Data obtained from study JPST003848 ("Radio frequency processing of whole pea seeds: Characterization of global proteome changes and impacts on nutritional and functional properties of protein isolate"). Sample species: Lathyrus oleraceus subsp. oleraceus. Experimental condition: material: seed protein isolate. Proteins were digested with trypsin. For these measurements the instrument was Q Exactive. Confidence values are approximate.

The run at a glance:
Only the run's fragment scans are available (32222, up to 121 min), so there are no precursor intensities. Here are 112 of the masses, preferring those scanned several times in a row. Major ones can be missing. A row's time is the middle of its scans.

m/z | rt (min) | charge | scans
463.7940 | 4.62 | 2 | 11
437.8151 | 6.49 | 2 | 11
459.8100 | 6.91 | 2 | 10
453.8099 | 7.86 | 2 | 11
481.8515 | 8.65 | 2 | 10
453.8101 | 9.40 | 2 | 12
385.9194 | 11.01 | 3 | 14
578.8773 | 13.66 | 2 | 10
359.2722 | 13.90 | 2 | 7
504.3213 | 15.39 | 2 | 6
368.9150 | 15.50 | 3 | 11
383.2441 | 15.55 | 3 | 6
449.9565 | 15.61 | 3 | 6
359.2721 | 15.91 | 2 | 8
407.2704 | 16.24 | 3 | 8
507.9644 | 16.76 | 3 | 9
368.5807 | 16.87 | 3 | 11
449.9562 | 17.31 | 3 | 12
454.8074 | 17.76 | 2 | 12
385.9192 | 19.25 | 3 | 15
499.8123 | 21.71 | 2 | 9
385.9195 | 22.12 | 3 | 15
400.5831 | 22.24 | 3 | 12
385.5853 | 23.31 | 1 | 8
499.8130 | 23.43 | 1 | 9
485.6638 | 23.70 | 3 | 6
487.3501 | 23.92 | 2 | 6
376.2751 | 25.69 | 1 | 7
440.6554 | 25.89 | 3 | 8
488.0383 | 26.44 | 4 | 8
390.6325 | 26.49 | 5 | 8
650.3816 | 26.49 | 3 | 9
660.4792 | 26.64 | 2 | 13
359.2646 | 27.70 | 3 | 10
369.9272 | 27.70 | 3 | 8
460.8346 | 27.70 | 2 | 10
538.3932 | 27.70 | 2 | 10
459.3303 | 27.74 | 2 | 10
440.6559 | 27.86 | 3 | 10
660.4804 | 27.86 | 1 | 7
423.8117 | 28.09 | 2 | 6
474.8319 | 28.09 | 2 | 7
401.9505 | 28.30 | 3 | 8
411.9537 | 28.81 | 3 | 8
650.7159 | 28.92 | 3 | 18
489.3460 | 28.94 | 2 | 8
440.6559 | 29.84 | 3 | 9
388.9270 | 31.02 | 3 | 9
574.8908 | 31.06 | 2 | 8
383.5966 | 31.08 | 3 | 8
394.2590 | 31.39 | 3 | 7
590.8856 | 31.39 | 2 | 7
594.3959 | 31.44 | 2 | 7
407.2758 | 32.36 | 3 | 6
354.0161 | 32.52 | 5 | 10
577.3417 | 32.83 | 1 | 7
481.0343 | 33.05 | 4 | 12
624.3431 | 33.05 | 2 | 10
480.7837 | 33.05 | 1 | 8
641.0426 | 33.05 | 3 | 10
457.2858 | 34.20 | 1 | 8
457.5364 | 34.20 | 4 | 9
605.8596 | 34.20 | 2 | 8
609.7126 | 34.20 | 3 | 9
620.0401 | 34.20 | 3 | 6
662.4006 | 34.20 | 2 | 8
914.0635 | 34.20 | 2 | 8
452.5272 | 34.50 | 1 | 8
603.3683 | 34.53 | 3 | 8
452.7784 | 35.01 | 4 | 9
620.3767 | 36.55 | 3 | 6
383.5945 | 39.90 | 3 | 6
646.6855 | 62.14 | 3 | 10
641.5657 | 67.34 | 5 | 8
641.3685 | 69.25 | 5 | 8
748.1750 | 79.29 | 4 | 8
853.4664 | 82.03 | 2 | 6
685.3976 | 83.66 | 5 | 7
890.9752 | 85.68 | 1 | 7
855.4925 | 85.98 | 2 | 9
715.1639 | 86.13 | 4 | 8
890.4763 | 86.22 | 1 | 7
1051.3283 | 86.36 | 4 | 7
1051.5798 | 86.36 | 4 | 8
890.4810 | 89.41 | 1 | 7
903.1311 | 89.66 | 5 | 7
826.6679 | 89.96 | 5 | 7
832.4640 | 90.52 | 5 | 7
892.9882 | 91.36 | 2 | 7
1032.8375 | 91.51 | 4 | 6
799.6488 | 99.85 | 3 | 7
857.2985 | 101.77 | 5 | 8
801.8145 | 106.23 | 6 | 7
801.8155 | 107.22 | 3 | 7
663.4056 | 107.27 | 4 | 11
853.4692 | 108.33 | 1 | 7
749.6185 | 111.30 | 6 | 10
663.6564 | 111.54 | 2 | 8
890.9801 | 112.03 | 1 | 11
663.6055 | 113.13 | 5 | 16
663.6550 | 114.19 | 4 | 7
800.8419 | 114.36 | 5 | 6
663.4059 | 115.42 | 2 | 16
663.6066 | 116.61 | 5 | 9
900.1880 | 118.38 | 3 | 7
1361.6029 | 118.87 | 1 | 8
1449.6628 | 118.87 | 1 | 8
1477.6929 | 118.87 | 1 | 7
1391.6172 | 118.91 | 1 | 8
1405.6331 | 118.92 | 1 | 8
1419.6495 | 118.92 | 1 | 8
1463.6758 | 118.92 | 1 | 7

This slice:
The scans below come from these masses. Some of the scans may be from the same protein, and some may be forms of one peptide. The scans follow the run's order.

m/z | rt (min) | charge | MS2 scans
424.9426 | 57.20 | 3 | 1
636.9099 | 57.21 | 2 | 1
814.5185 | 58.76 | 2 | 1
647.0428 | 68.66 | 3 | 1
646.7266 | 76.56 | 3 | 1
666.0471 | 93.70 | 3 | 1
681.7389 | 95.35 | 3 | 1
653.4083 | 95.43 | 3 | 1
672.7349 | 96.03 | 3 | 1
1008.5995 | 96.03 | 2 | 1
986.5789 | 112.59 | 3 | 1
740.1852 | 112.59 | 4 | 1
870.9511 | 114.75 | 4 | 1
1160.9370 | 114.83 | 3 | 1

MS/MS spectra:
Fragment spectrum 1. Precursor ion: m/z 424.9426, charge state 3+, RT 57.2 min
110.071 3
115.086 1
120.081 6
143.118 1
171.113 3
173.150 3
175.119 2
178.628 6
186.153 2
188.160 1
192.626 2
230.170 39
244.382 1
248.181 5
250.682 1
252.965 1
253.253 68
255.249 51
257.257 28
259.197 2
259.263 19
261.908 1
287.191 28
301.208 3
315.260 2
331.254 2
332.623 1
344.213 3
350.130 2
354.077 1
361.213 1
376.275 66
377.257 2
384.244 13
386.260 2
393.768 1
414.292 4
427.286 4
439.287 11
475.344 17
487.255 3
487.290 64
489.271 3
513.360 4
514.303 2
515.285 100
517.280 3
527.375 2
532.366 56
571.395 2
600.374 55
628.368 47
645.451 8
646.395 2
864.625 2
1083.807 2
Ion assignments: 376.275 -> y1, 475.344 -> y2, 532.366 -> y3, 645.451 -> y4, 287.191 -> b1, 384.244 -> b2, 515.285 -> b3, 628.368 -> b4, 259.197 -> a1, 487.290 -> a3, 600.374 -> a4, 143.118 -> int LG-CO, 171.113 -> int LG, 230.170 -> whole tag
Possible identities: {"[TMT6plex]-GPMLLGVK[TMT6plex]": "99%"}
Protein: Aconitate hydratase (KIW84_024425, A0A9D4YK54)

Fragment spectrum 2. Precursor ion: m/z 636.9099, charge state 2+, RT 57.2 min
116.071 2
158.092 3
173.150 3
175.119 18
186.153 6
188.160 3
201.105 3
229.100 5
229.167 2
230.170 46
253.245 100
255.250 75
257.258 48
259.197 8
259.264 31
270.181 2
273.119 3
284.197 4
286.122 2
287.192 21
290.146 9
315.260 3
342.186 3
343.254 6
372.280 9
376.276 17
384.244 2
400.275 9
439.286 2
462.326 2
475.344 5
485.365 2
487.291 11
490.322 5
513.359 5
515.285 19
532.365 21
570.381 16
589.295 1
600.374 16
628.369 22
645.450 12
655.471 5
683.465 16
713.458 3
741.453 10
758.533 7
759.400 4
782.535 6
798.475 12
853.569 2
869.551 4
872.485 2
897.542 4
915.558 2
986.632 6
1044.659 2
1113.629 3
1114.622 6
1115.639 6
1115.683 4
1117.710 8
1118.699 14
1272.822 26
Same neutral mass as scan 1, in a different charge state and at about the same time. The peaks in common include that scan's b1, b2, b3, b4, y1, y2, y3 and y4.
Ion assignments: 376.276 -> y1, 475.344 -> y2, 532.365 -> y3, 645.450 -> y4, 758.533 -> y5, 986.632 -> y7, 287.192 -> b1, 384.244 -> b2, 515.285 -> b3, 628.369 -> b4, 741.453 -> b5, 798.475 -> b6, 897.542 -> b7, 259.197 -> a1, 487.291 -> a3, 600.374 -> a4, 713.458 -> a5, 869.551 -> a7, 270.181 -> int LGV, 284.197 -> int LLG, 342.186 -> int PML, 230.170 -> whole tag
Possible identities: {"[TMT6plex]-GPMLLGVK[TMT6plex]": "99%"}
Protein: Aconitate hydratase (KIW84_024425, A0A9D4YK54)
Apparently also in the isolation window: [TMT6plex]-GIIGLVAEDR (2+, m/z 636.38): 175.119 -> y1, 290.146 -> y2, 400.275 -> b2, 513.359 -> b3, 570.381 -> b4, 589.295 -> y5, 683.465 -> b5, 759.400 -> y7, 782.535 -> b6, 853.569 -> b7, 872.485 -> y8

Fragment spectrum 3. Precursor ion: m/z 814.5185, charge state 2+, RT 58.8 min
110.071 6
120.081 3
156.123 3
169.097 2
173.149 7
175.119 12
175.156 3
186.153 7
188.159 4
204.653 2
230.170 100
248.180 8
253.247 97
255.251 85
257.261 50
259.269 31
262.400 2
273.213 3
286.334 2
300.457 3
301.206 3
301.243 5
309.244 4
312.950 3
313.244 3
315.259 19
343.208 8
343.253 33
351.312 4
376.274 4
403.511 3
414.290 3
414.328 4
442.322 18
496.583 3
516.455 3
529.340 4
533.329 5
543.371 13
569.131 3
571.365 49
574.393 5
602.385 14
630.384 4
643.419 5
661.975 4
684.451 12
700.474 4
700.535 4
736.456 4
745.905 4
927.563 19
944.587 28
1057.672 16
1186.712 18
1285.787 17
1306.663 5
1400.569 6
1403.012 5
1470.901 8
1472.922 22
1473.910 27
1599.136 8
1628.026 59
Ion assignments: 175.119 -> y1, 343.208 -> y3, 944.587 -> y6, 1057.672 -> y7, 529.340 -> y7++, 1186.712 -> y8, 1285.787 -> y9, 343.253 -> b1, 442.322 -> b2, 571.365 -> b3, 684.451 -> b4, 643.419 -> b7++, 927.563 -> y6-NH3, 315.259 -> a1, 414.328 -> a2, 543.371 -> a3, 1628.026 -> parent, 602.385 -> int PFK[TMT6plex], 120.081 -> imm(F), 230.170 -> whole tag
Possible identities: {"[TMT6plex]-LVEIPFK[TMT6plex]PAR": "99%"}
Protein: Aconitate hydratase (KIW84_024425, A0A9D4YK54)

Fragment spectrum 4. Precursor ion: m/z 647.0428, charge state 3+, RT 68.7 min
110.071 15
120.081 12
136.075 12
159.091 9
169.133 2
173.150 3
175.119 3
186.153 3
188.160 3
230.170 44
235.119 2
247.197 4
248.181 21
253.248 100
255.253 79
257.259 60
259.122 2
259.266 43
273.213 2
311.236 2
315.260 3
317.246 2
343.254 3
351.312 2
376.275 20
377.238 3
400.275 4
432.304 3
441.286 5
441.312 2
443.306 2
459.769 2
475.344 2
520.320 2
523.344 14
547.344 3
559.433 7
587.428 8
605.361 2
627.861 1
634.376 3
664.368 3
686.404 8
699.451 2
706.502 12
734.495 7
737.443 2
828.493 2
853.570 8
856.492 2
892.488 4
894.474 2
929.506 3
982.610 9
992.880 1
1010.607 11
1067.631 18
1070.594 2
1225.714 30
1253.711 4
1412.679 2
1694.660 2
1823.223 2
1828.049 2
Ion assignments: 376.275 -> y1, 523.344 -> y2, 686.404 -> y3, 929.506 -> y5, 587.428 -> b1, 734.495 -> b2, 441.286 -> b3++, 1010.607 -> b4, 1067.631 -> b5, 1253.711 -> b6, 559.433 -> a1, 706.502 -> a2, 853.570 -> a3, 982.610 -> a4, 1225.714 -> a6, 120.081 -> imm(F), 136.075 -> imm(Y), 159.091 -> imm(W), 230.170 -> whole tag
Possible identities: {"[TMT6plex]-K[TMT6plex]FFEGWYFK[TMT6plex]": "99%"}
Protein: Tocopherol cyclase (KIW84_050747, A0A9D5ACW0)

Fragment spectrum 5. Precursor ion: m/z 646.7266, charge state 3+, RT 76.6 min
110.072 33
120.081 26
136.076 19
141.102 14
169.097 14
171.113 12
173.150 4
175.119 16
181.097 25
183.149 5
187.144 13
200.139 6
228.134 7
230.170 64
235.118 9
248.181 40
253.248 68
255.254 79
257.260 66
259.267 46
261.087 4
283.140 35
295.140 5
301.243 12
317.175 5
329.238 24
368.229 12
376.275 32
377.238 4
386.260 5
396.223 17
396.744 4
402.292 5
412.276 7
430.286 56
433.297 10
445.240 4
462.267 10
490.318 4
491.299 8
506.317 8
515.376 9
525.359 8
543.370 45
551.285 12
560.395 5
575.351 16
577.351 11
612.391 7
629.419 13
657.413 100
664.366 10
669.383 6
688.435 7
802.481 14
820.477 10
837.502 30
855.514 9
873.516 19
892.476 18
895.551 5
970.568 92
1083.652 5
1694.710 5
Ion assignments: 175.119 -> y1, 462.267 -> y4, 575.351 -> y5, 688.435 -> y6, 802.481 -> y7, 873.516 -> y8, 970.568 -> y9, 1083.652 -> y10, 329.238 -> b1, 430.286 -> b2, 543.370 -> b3, 657.413 -> b4, 855.514 -> b6, 445.240 -> y4-NH3, 412.276 -> b2-H2O, 525.359 -> b3-H2O, 837.502 -> b6-H2O, 301.243 -> a1, 402.292 -> a2, 515.376 -> a3, 629.419 -> a4, 283.140 -> int PAN, 396.223 -> int IPAN, 230.170 -> whole tag
Possible identities: {"[TMT6plex]-VTINPTIPANLLTSVR": "99%"}
Protein: Phospholipase A-2-activating protein (KIW84_074342, A0A9D4ZXX3)

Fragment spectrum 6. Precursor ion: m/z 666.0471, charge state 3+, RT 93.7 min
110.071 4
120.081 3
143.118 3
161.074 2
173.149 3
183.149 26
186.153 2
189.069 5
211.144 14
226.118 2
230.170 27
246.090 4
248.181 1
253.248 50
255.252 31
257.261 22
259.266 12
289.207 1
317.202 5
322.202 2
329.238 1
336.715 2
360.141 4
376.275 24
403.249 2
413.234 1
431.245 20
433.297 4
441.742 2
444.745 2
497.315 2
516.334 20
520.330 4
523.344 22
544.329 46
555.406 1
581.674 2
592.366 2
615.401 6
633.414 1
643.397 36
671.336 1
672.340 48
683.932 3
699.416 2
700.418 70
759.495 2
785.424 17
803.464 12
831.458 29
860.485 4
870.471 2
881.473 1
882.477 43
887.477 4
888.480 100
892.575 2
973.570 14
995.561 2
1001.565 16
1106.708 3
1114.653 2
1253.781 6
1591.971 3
Ion assignments: 376.275 -> y1, 523.344 -> y2, 672.340 -> y3, 785.424 -> y4, 882.477 -> y5, 441.742 -> y5++, 995.561 -> y6, 317.202 -> b1, 431.245 -> b2, 544.329 -> b3, 643.397 -> b4, 700.418 -> b5, 831.458 -> b6, 888.480 -> b7, 1001.565 -> b8, 1114.653 -> b9, 413.234 -> b2-H2O, 870.471 -> b7-H2O, 289.207 -> a1, 403.249 -> a2, 516.334 -> a3, 615.401 -> a4, 803.464 -> a6, 860.485 -> a7, 973.570 -> a8, 161.074 -> int GM-CO, 183.149 -> int IP-CO, 189.069 -> int GM, 211.144 -> int IP, 246.090 -> int GMG, 360.141 -> int PLC[+45.9877], 120.081 -> imm(F), 230.170 -> whole tag
Possible identities: {"[+229.1629]-SNLVGMGIIPLC[+45.9877]FK[+229.1629]": "90%"}
Protein: Aconitate hydratase (KIW84_024425, A0A9D4YK54)

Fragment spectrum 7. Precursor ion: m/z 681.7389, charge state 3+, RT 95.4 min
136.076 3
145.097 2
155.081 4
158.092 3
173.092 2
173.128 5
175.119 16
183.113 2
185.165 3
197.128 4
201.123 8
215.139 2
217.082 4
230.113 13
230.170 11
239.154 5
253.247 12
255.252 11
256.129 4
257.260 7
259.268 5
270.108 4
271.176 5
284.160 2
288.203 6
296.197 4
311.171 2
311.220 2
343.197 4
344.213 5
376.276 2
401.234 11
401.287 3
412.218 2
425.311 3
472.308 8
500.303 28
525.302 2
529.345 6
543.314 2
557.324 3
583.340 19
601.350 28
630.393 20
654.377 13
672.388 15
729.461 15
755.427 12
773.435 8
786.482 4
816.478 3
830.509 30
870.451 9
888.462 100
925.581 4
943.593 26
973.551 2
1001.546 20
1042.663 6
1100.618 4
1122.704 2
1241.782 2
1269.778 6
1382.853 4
Ion assignments: 175.119 -> y1, 288.203 -> y2, 401.287 -> y3, 529.345 -> y4, 630.393 -> y5, 729.461 -> y6, 830.509 -> y7, 943.593 -> y8, 1042.663 -> y9, 344.213 -> b1, 401.234 -> b2, 500.303 -> b3, 601.350 -> b4, 672.388 -> b5, 773.435 -> b6, 888.462 -> b7, 1001.546 -> b8, 1100.618 -> b9, 158.092 -> y1-NH3, 271.176 -> y2-NH3, 925.581 -> y8-H2O, 583.340 -> b4-H2O, 654.377 -> b5-H2O, 755.427 -> b6-H2O, 870.451 -> b7-H2O, 973.551 -> a8, 145.097 -> int TA-CO, 155.081 -> int TA-H2O, 173.092 -> int TA, 173.128 -> int VT-CO, 183.113 -> int VT-H2O, 197.128 -> int LT-H2O, 201.123 -> int VT, 215.139 -> int LT, 217.082 -> int TD, 230.113 -> int TQ, 343.197 -> int TQI, 230.170 -> whole tag
Possible identities: {"[TMT6plex]-NGVTATDLVLTVTQILR": "99%"}
Protein: a variant or close relative of Aconitate hydratase (KIW84_024425, A0A9D4YK54)

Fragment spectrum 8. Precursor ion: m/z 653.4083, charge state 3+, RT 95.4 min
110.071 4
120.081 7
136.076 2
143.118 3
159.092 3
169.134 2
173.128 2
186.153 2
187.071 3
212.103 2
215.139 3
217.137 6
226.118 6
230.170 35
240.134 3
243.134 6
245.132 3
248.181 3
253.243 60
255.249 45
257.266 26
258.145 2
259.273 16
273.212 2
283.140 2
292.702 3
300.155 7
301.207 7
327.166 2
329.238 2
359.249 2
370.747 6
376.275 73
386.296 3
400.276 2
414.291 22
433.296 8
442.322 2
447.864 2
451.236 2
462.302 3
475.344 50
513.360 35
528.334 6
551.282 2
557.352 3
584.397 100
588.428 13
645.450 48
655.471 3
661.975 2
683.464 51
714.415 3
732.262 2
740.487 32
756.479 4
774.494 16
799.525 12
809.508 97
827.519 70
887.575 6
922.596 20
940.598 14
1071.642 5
Ion assignments: 376.275 -> y1, 475.344 -> y2, 588.428 -> y3, 645.450 -> y4, 774.494 -> y5, 887.575 -> y6, 301.207 -> b1, 414.291 -> b2, 513.360 -> b3, 584.397 -> b4, 683.464 -> b5, 740.487 -> b6, 827.519 -> b7, 940.598 -> b8, 1071.642 -> b9, 359.249 -> y1-NH3, 756.479 -> y5-H2O, 557.352 -> y8-H2O++, 809.508 -> b7-H2O, 922.596 -> b8-H2O, 273.212 -> a1, 386.296 -> a2, 655.471 -> a5, 799.525 -> a7, 187.071 -> int EG, 215.139 -> int LE-CO, 217.137 -> int LM-CO, 240.134 -> int GSL-H2O, 243.134 -> int LE, 245.132 -> int LM, 258.145 -> int GSL, 300.155 -> int LEG, 230.170 -> whole tag
Possible identities: {"[TMT6plex]-ALVAVGSLMLEGLVK[TMT6plex]": "99%"}
Protein: Phospholipase A-2-activating protein (KIW84_074342, A0A9D4ZXX3)

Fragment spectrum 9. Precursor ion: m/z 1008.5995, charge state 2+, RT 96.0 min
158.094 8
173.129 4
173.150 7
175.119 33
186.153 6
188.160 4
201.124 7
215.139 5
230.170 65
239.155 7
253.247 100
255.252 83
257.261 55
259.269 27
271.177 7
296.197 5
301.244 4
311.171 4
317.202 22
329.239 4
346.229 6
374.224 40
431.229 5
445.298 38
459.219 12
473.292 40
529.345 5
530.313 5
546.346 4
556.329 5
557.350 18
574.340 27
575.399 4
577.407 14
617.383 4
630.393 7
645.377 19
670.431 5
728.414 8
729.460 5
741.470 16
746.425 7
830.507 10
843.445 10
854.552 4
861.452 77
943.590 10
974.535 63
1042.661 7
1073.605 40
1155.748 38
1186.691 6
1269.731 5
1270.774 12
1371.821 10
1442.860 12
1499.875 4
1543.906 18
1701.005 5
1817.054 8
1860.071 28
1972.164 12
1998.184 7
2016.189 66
Ion assignments: 175.119 -> y1, 529.345 -> y4, 630.393 -> y5, 729.460 -> y6, 830.507 -> y7, 943.590 -> y8, 1042.661 -> y9, 1155.748 -> y10, 1270.774 -> y11, 1371.821 -> y12, 1442.860 -> y13, 1543.906 -> y14, 317.202 -> b1, 374.224 -> b2, 473.292 -> b3, 574.340 -> b4, 645.377 -> b5, 746.425 -> b6, 861.452 -> b7, 974.535 -> b8, 1073.605 -> b9, 1186.691 -> b10, 158.094 -> y1-NH3, 271.177 -> y2-NH3, 556.329 -> b4-H2O, 728.414 -> b6-H2O, 843.445 -> b7-H2O, 1269.731 -> b11-H2O, 346.229 -> a2, 445.298 -> a3, 546.346 -> a4, 617.383 -> a5, 2016.189 -> parent, 173.129 -> int VT-CO, 201.124 -> int VT, 215.139 -> int LT, 230.170 -> whole tag
Possible identities: {"[TMT6plex]-SGVTATDLVLTVTQILR": "99%"}
Protein: Aconitate hydratase (KIW84_024425, A0A9D4YK54)

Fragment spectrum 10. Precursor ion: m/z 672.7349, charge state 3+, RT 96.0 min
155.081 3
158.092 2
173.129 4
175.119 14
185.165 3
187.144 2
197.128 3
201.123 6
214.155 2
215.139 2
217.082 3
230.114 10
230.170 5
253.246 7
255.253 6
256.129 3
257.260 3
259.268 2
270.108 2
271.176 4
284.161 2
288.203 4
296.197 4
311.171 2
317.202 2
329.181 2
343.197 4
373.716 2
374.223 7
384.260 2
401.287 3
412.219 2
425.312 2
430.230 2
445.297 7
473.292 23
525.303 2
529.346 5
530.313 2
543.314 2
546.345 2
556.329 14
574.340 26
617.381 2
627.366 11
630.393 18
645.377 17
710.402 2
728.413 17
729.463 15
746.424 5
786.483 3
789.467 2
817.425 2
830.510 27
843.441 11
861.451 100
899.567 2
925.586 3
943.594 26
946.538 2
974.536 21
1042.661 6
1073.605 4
Same neutral mass as scan 9, at another charge and at about the same time. The peaks in common include that scan's b9, y1, y4, y5, y6, y7, y8 and y9.
Ion assignments: 175.119 -> y1, 288.203 -> y2, 401.287 -> y3, 529.346 -> y4, 630.393 -> y5, 729.463 -> y6, 830.510 -> y7, 943.594 -> y8, 1042.661 -> y9, 317.202 -> b1, 374.223 -> b2, 473.292 -> b3, 574.340 -> b4, 645.377 -> b5, 746.424 -> b6, 861.451 -> b7, 974.536 -> b8, 1073.605 -> b9, 158.092 -> y1-NH3, 271.176 -> y2-NH3, 384.260 -> y3-NH3, 925.586 -> y8-H2O, 556.329 -> b4-H2O, 627.366 -> b5-H2O, 728.413 -> b6-H2O, 843.441 -> b7-H2O, 445.297 -> a3, 546.345 -> a4, 617.381 -> a5, 946.538 -> a8, 173.129 -> int VT-CO, 187.144 -> int LT-CO, 197.128 -> int LT-H2O, 201.123 -> int VT, 215.139 -> int LT, 217.082 -> int TD, 230.114 -> int TQ, 311.171 -> int VTQ-H2O, 329.181 -> int VTQ, 343.197 -> int TQI, 430.230 -> int TVTQ, 230.170 -> whole tag
Possible identities: {"[TMT6plex]-SGVTATDLVLTVTQILR": "99%"}
Protein: Aconitate hydratase (KIW84_024425, A0A9D4YK54)

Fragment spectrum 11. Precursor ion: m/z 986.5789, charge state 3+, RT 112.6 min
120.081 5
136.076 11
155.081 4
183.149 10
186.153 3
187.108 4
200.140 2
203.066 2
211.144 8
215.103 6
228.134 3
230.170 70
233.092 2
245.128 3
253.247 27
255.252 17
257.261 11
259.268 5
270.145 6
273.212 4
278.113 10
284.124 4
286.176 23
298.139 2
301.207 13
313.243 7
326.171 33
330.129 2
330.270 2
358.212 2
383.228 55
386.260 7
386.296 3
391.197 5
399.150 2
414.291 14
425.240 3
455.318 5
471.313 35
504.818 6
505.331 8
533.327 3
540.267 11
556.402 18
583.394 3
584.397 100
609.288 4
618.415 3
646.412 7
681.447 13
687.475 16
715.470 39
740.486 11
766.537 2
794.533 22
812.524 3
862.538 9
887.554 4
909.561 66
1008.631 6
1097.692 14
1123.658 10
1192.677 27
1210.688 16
Ion assignments: 286.176 -> y3, 383.228 -> y4, 740.486 -> y5, 887.554 -> y6, 1097.692 -> y8, 301.207 -> b1, 414.291 -> b2, 471.313 -> b3, 584.397 -> b4, 681.447 -> b5, 794.533 -> b6, 909.561 -> b7, 1008.631 -> b8, 1123.658 -> b9, 1210.688 -> b10, 1192.677 -> b10-H2O, 273.212 -> a1, 386.296 -> a2, 556.402 -> a4, 766.537 -> a6, 155.081 -> int PG, 183.149 -> int LP-CO, 187.108 -> int DV-CO, 200.140 -> int NL-CO, 203.066 -> int DS, 211.144 -> int LP, 215.103 -> int DV, 228.134 -> int NL, 245.128 -> int FP, 278.113 -> int YN, 326.171 -> int PID, 330.129 -> int DVD, 358.212 -> int LFP, 391.197 -> int IYN, 425.240 -> int PIDV, 455.318 -> int K[TMT6plex]P, 505.331 -> int FK[TMT6plex], 540.267 -> int PIDVD, 618.415 -> int LFK[TMT6plex], 715.470 -> int PLFK[TMT6plex], 812.524 -> int PLFK[TMT6plex]P, 120.081 -> imm(F), 136.076 -> imm(Y), 230.170 -> whole tag
Possible identities: {"[TMT6plex]-AIGLPIDVDSIYNLFPLFK[TMT6plex]PPGL": "99%"}
Protein: Tocopherol cyclase (KIW84_050747, A0A9D5ACW0)

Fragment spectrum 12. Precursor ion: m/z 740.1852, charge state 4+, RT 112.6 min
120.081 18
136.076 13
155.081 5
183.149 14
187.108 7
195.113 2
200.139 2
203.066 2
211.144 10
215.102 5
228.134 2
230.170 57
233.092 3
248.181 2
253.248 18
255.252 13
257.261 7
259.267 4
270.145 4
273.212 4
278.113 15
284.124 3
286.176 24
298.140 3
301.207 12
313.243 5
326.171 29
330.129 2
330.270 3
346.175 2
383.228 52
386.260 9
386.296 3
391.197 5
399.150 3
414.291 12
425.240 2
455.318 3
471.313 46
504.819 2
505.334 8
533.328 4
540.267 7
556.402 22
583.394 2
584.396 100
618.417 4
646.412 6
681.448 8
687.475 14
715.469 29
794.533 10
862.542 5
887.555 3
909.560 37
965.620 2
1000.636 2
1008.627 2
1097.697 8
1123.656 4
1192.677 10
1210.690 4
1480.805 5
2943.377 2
The same neutral mass as scan 11, at another charge and at about the same time. Recurring here: that scan's b7, b8, b9, b10, y3, y4, y6 and y8.
Ion assignments: 286.176 -> y3, 383.228 -> y4, 887.555 -> y6, 1000.636 -> y7, 1097.697 -> y8, 301.207 -> b1, 414.291 -> b2, 471.313 -> b3, 584.396 -> b4, 681.448 -> b5, 794.533 -> b6, 909.560 -> b7, 1008.627 -> b8, 1123.656 -> b9, 1210.690 -> b10, 1192.677 -> b10-H2O, 273.212 -> a1, 386.296 -> a2, 556.402 -> a4, 155.081 -> int PG, 183.149 -> int LP-CO, 187.108 -> int DV-CO, 195.113 -> int PP, 200.139 -> int NL-CO, 203.066 -> int DS, 211.144 -> int LP, 215.102 -> int DV, 228.134 -> int NL, 278.113 -> int YN, 326.171 -> int PID, 330.129 -> int DVD, 391.197 -> int IYN, 425.240 -> int PIDV, 455.318 -> int K[TMT6plex]P, 505.334 -> int FK[TMT6plex], 540.267 -> int PIDVD, 618.417 -> int LFK[TMT6plex], 715.469 -> int PLFK[TMT6plex], 120.081 -> imm(F), 136.076 -> imm(Y), 230.170 -> whole tag
Possible identities: {"[TMT6plex]-AIGLPIDVDSIYNLFPLFK[TMT6plex]PPGL": "99%"}
Protein: Tocopherol cyclase (KIW84_050747, A0A9D5ACW0)

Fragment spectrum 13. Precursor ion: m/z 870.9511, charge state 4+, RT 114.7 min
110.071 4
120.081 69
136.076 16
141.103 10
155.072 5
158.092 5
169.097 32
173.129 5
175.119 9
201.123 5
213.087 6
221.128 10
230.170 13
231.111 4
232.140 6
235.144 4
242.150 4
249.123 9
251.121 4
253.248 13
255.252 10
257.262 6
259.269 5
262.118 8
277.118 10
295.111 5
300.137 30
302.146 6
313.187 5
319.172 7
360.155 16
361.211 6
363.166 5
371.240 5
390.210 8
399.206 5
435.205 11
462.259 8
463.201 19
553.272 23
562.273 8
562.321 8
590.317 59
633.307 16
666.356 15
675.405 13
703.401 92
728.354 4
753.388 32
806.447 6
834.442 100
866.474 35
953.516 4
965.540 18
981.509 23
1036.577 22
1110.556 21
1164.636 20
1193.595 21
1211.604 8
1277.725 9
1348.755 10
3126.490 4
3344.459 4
Ion assignments: 175.119 -> y1, 232.140 -> y2, 319.172 -> y3, 390.210 -> y4, 553.272 -> y5, 666.356 -> y6, 753.388 -> y7, 866.474 -> y8, 965.540 -> y9, 1036.577 -> y10, 1164.636 -> y11, 1277.725 -> y12, 1348.755 -> y13, 361.211 -> b1, 462.259 -> b2, 590.317 -> b3, 703.401 -> b4, 834.442 -> b5, 981.509 -> b6, 1110.556 -> b7, 1211.604 -> b8, 158.092 -> y1-NH3, 302.146 -> y3-NH3, 1193.595 -> b8-H2O, 562.321 -> a3, 675.405 -> a4, 806.447 -> a5, 953.516 -> a6, 141.103 -> int PA-CO, 169.097 -> int PA, 173.129 -> int LS-CO, 201.123 -> int LS, 221.128 -> int TF-CO, 231.111 -> int TF-H2O, 242.150 -> int QI, 249.123 -> int TF, 262.118 -> int FN, 277.118 -> int FE, 295.111 -> int MY, 300.137 -> int PAM, 313.187 -> int AIQ, 363.166 -> int TFN, 399.206 -> int VPAM, 463.201 -> int PAMY, 562.273 -> int PAMYV, 633.307 -> int PAMYVA, 120.081 -> imm(F), 136.076 -> imm(Y), 230.170 -> whole tag
Possible identities: {"[TMT6plex]-MTQIMFETFNVPAMYVAIQAVLSLYASGR": "99%"}
Protein: Actin-7 (KIW84_052038, A0A9D4WLL4)

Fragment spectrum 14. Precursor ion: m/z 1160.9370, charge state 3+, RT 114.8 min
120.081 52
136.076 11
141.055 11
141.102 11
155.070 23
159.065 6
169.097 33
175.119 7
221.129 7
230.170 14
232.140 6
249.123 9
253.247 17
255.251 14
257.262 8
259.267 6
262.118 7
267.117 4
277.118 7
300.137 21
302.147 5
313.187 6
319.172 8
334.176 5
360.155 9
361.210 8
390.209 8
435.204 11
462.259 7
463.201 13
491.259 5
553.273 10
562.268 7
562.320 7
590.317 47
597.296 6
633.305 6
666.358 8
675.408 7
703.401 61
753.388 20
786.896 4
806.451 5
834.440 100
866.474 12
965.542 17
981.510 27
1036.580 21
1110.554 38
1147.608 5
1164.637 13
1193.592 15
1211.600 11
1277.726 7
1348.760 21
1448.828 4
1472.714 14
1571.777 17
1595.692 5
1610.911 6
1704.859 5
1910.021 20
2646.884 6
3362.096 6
Same neutral mass as scan 13, in a different charge state and at about the same time. Shared peaks include that scan's y6, y7, y8, y9, y10, y11, y12 and y13.
Ion assignments: 175.119 -> y1, 232.140 -> y2, 319.172 -> y3, 390.209 -> y4, 553.273 -> y5, 666.358 -> y6, 753.388 -> y7, 866.474 -> y8, 965.542 -> y9, 1036.580 -> y10, 1164.637 -> y11, 1277.726 -> y12, 1348.760 -> y13, 1910.021 -> y18, 361.210 -> b1, 462.259 -> b2, 590.317 -> b3, 703.401 -> b4, 834.440 -> b5, 981.510 -> b6, 1110.554 -> b7, 1211.600 -> b8, 1472.714 -> b10, 1571.777 -> b11, 302.147 -> y3-NH3, 1147.608 -> y11-NH3, 1193.592 -> b8-H2O, 562.320 -> a3, 675.408 -> a4, 806.451 -> a5, 141.102 -> int PA-CO, 169.097 -> int PA, 221.129 -> int TF-CO, 249.123 -> int TF, 262.118 -> int FN, 277.118 -> int FE, 300.137 -> int PAM, 313.187 -> int AIQ, 334.176 -> int YVA, 463.201 -> int PAMY, 562.268 -> int PAMYV, 633.305 -> int PAMYVA, 120.081 -> imm(F), 136.076 -> imm(Y), 230.170 -> whole tag
Possible identities: {"[TMT6plex]-MTQIMFETFNVPAMYVAIQAVLSLYASGR": "99%"}
Protein: Actin-7 (KIW84_052038, A0A9D4WLL4)

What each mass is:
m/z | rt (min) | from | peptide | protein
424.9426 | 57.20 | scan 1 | [TMT6plex]-GPMLLGVK[TMT6plex] | Aconitate hydratase (A0A9D4YK54)
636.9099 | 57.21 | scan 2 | [TMT6plex]-GPMLLGVK[TMT6plex] | Aconitate hydratase (A0A9D4YK54)
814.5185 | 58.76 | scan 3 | [TMT6plex]-LVEIPFK[TMT6plex]PAR | Aconitate hydratase (A0A9D4YK54)
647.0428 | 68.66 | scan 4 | [TMT6plex]-K[TMT6plex]FFEGWYFK[TMT6plex] | Tocopherol cyclase (A0A9D5ACW0)
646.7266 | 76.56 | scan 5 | [TMT6plex]-VTINPTIPANLLTSVR | Phospholipase A-2-activating protein (A0A9D4ZXX3)
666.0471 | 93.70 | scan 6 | [+229.1629]-SNLVGMGIIPLC[+45.9877]FK[+229.1629] | Aconitate hydratase (A0A9D4YK54)
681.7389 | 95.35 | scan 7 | [TMT6plex]-NGVTATDLVLTVTQILR | a variant or close relative of Aconitate hydratase (A0A9D4YK54)
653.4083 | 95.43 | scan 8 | [TMT6plex]-ALVAVGSLMLEGLVK[TMT6plex] | Phospholipase A-2-activating protein (A0A9D4ZXX3)
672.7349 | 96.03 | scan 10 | [TMT6plex]-SGVTATDLVLTVTQILR | Aconitate hydratase (A0A9D4YK54)
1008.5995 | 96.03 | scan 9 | [TMT6plex]-SGVTATDLVLTVTQILR | Aconitate hydratase (A0A9D4YK54)
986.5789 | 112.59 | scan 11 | [TMT6plex]-AIGLPIDVDSIYNLFPLFK[TMT6plex]PPGL | Tocopherol cyclase (A0A9D5ACW0)
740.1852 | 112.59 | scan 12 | [TMT6plex]-AIGLPIDVDSIYNLFPLFK[TMT6plex]PPGL | Tocopherol cyclase (A0A9D5ACW0)
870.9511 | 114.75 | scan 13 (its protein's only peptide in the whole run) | [TMT6plex]-MTQIMFETFNVPAMYVAIQAVLSLYASGR | Actin-7 (A0A9D4WLL4) (rests on one peptide)
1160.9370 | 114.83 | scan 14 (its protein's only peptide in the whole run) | [TMT6plex]-MTQIMFETFNVPAMYVAIQAVLSLYASGR | Actin-7 (A0A9D4WLL4) (rests on one peptide)

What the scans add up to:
- Scans 1, 2, 3, 6, 7, 9 and 10: 5 peptides of Aconitate hydratase (KIW84_024425, A0A9D4YK54) or of its close relatives.
- Scans 4, 11 and 12: 2 peptides of Tocopherol cyclase (KIW84_050747, A0A9D5ACW0). These scans cover residues 94-102 and 469-491 of its 491 residues.
- Scans 5 and 8: 2 peptides of Phospholipase A-2-activating protein (KIW84_074342, A0A9D4ZXX3). These scans cover residues 604-619 and 704-718 of its 755 residues.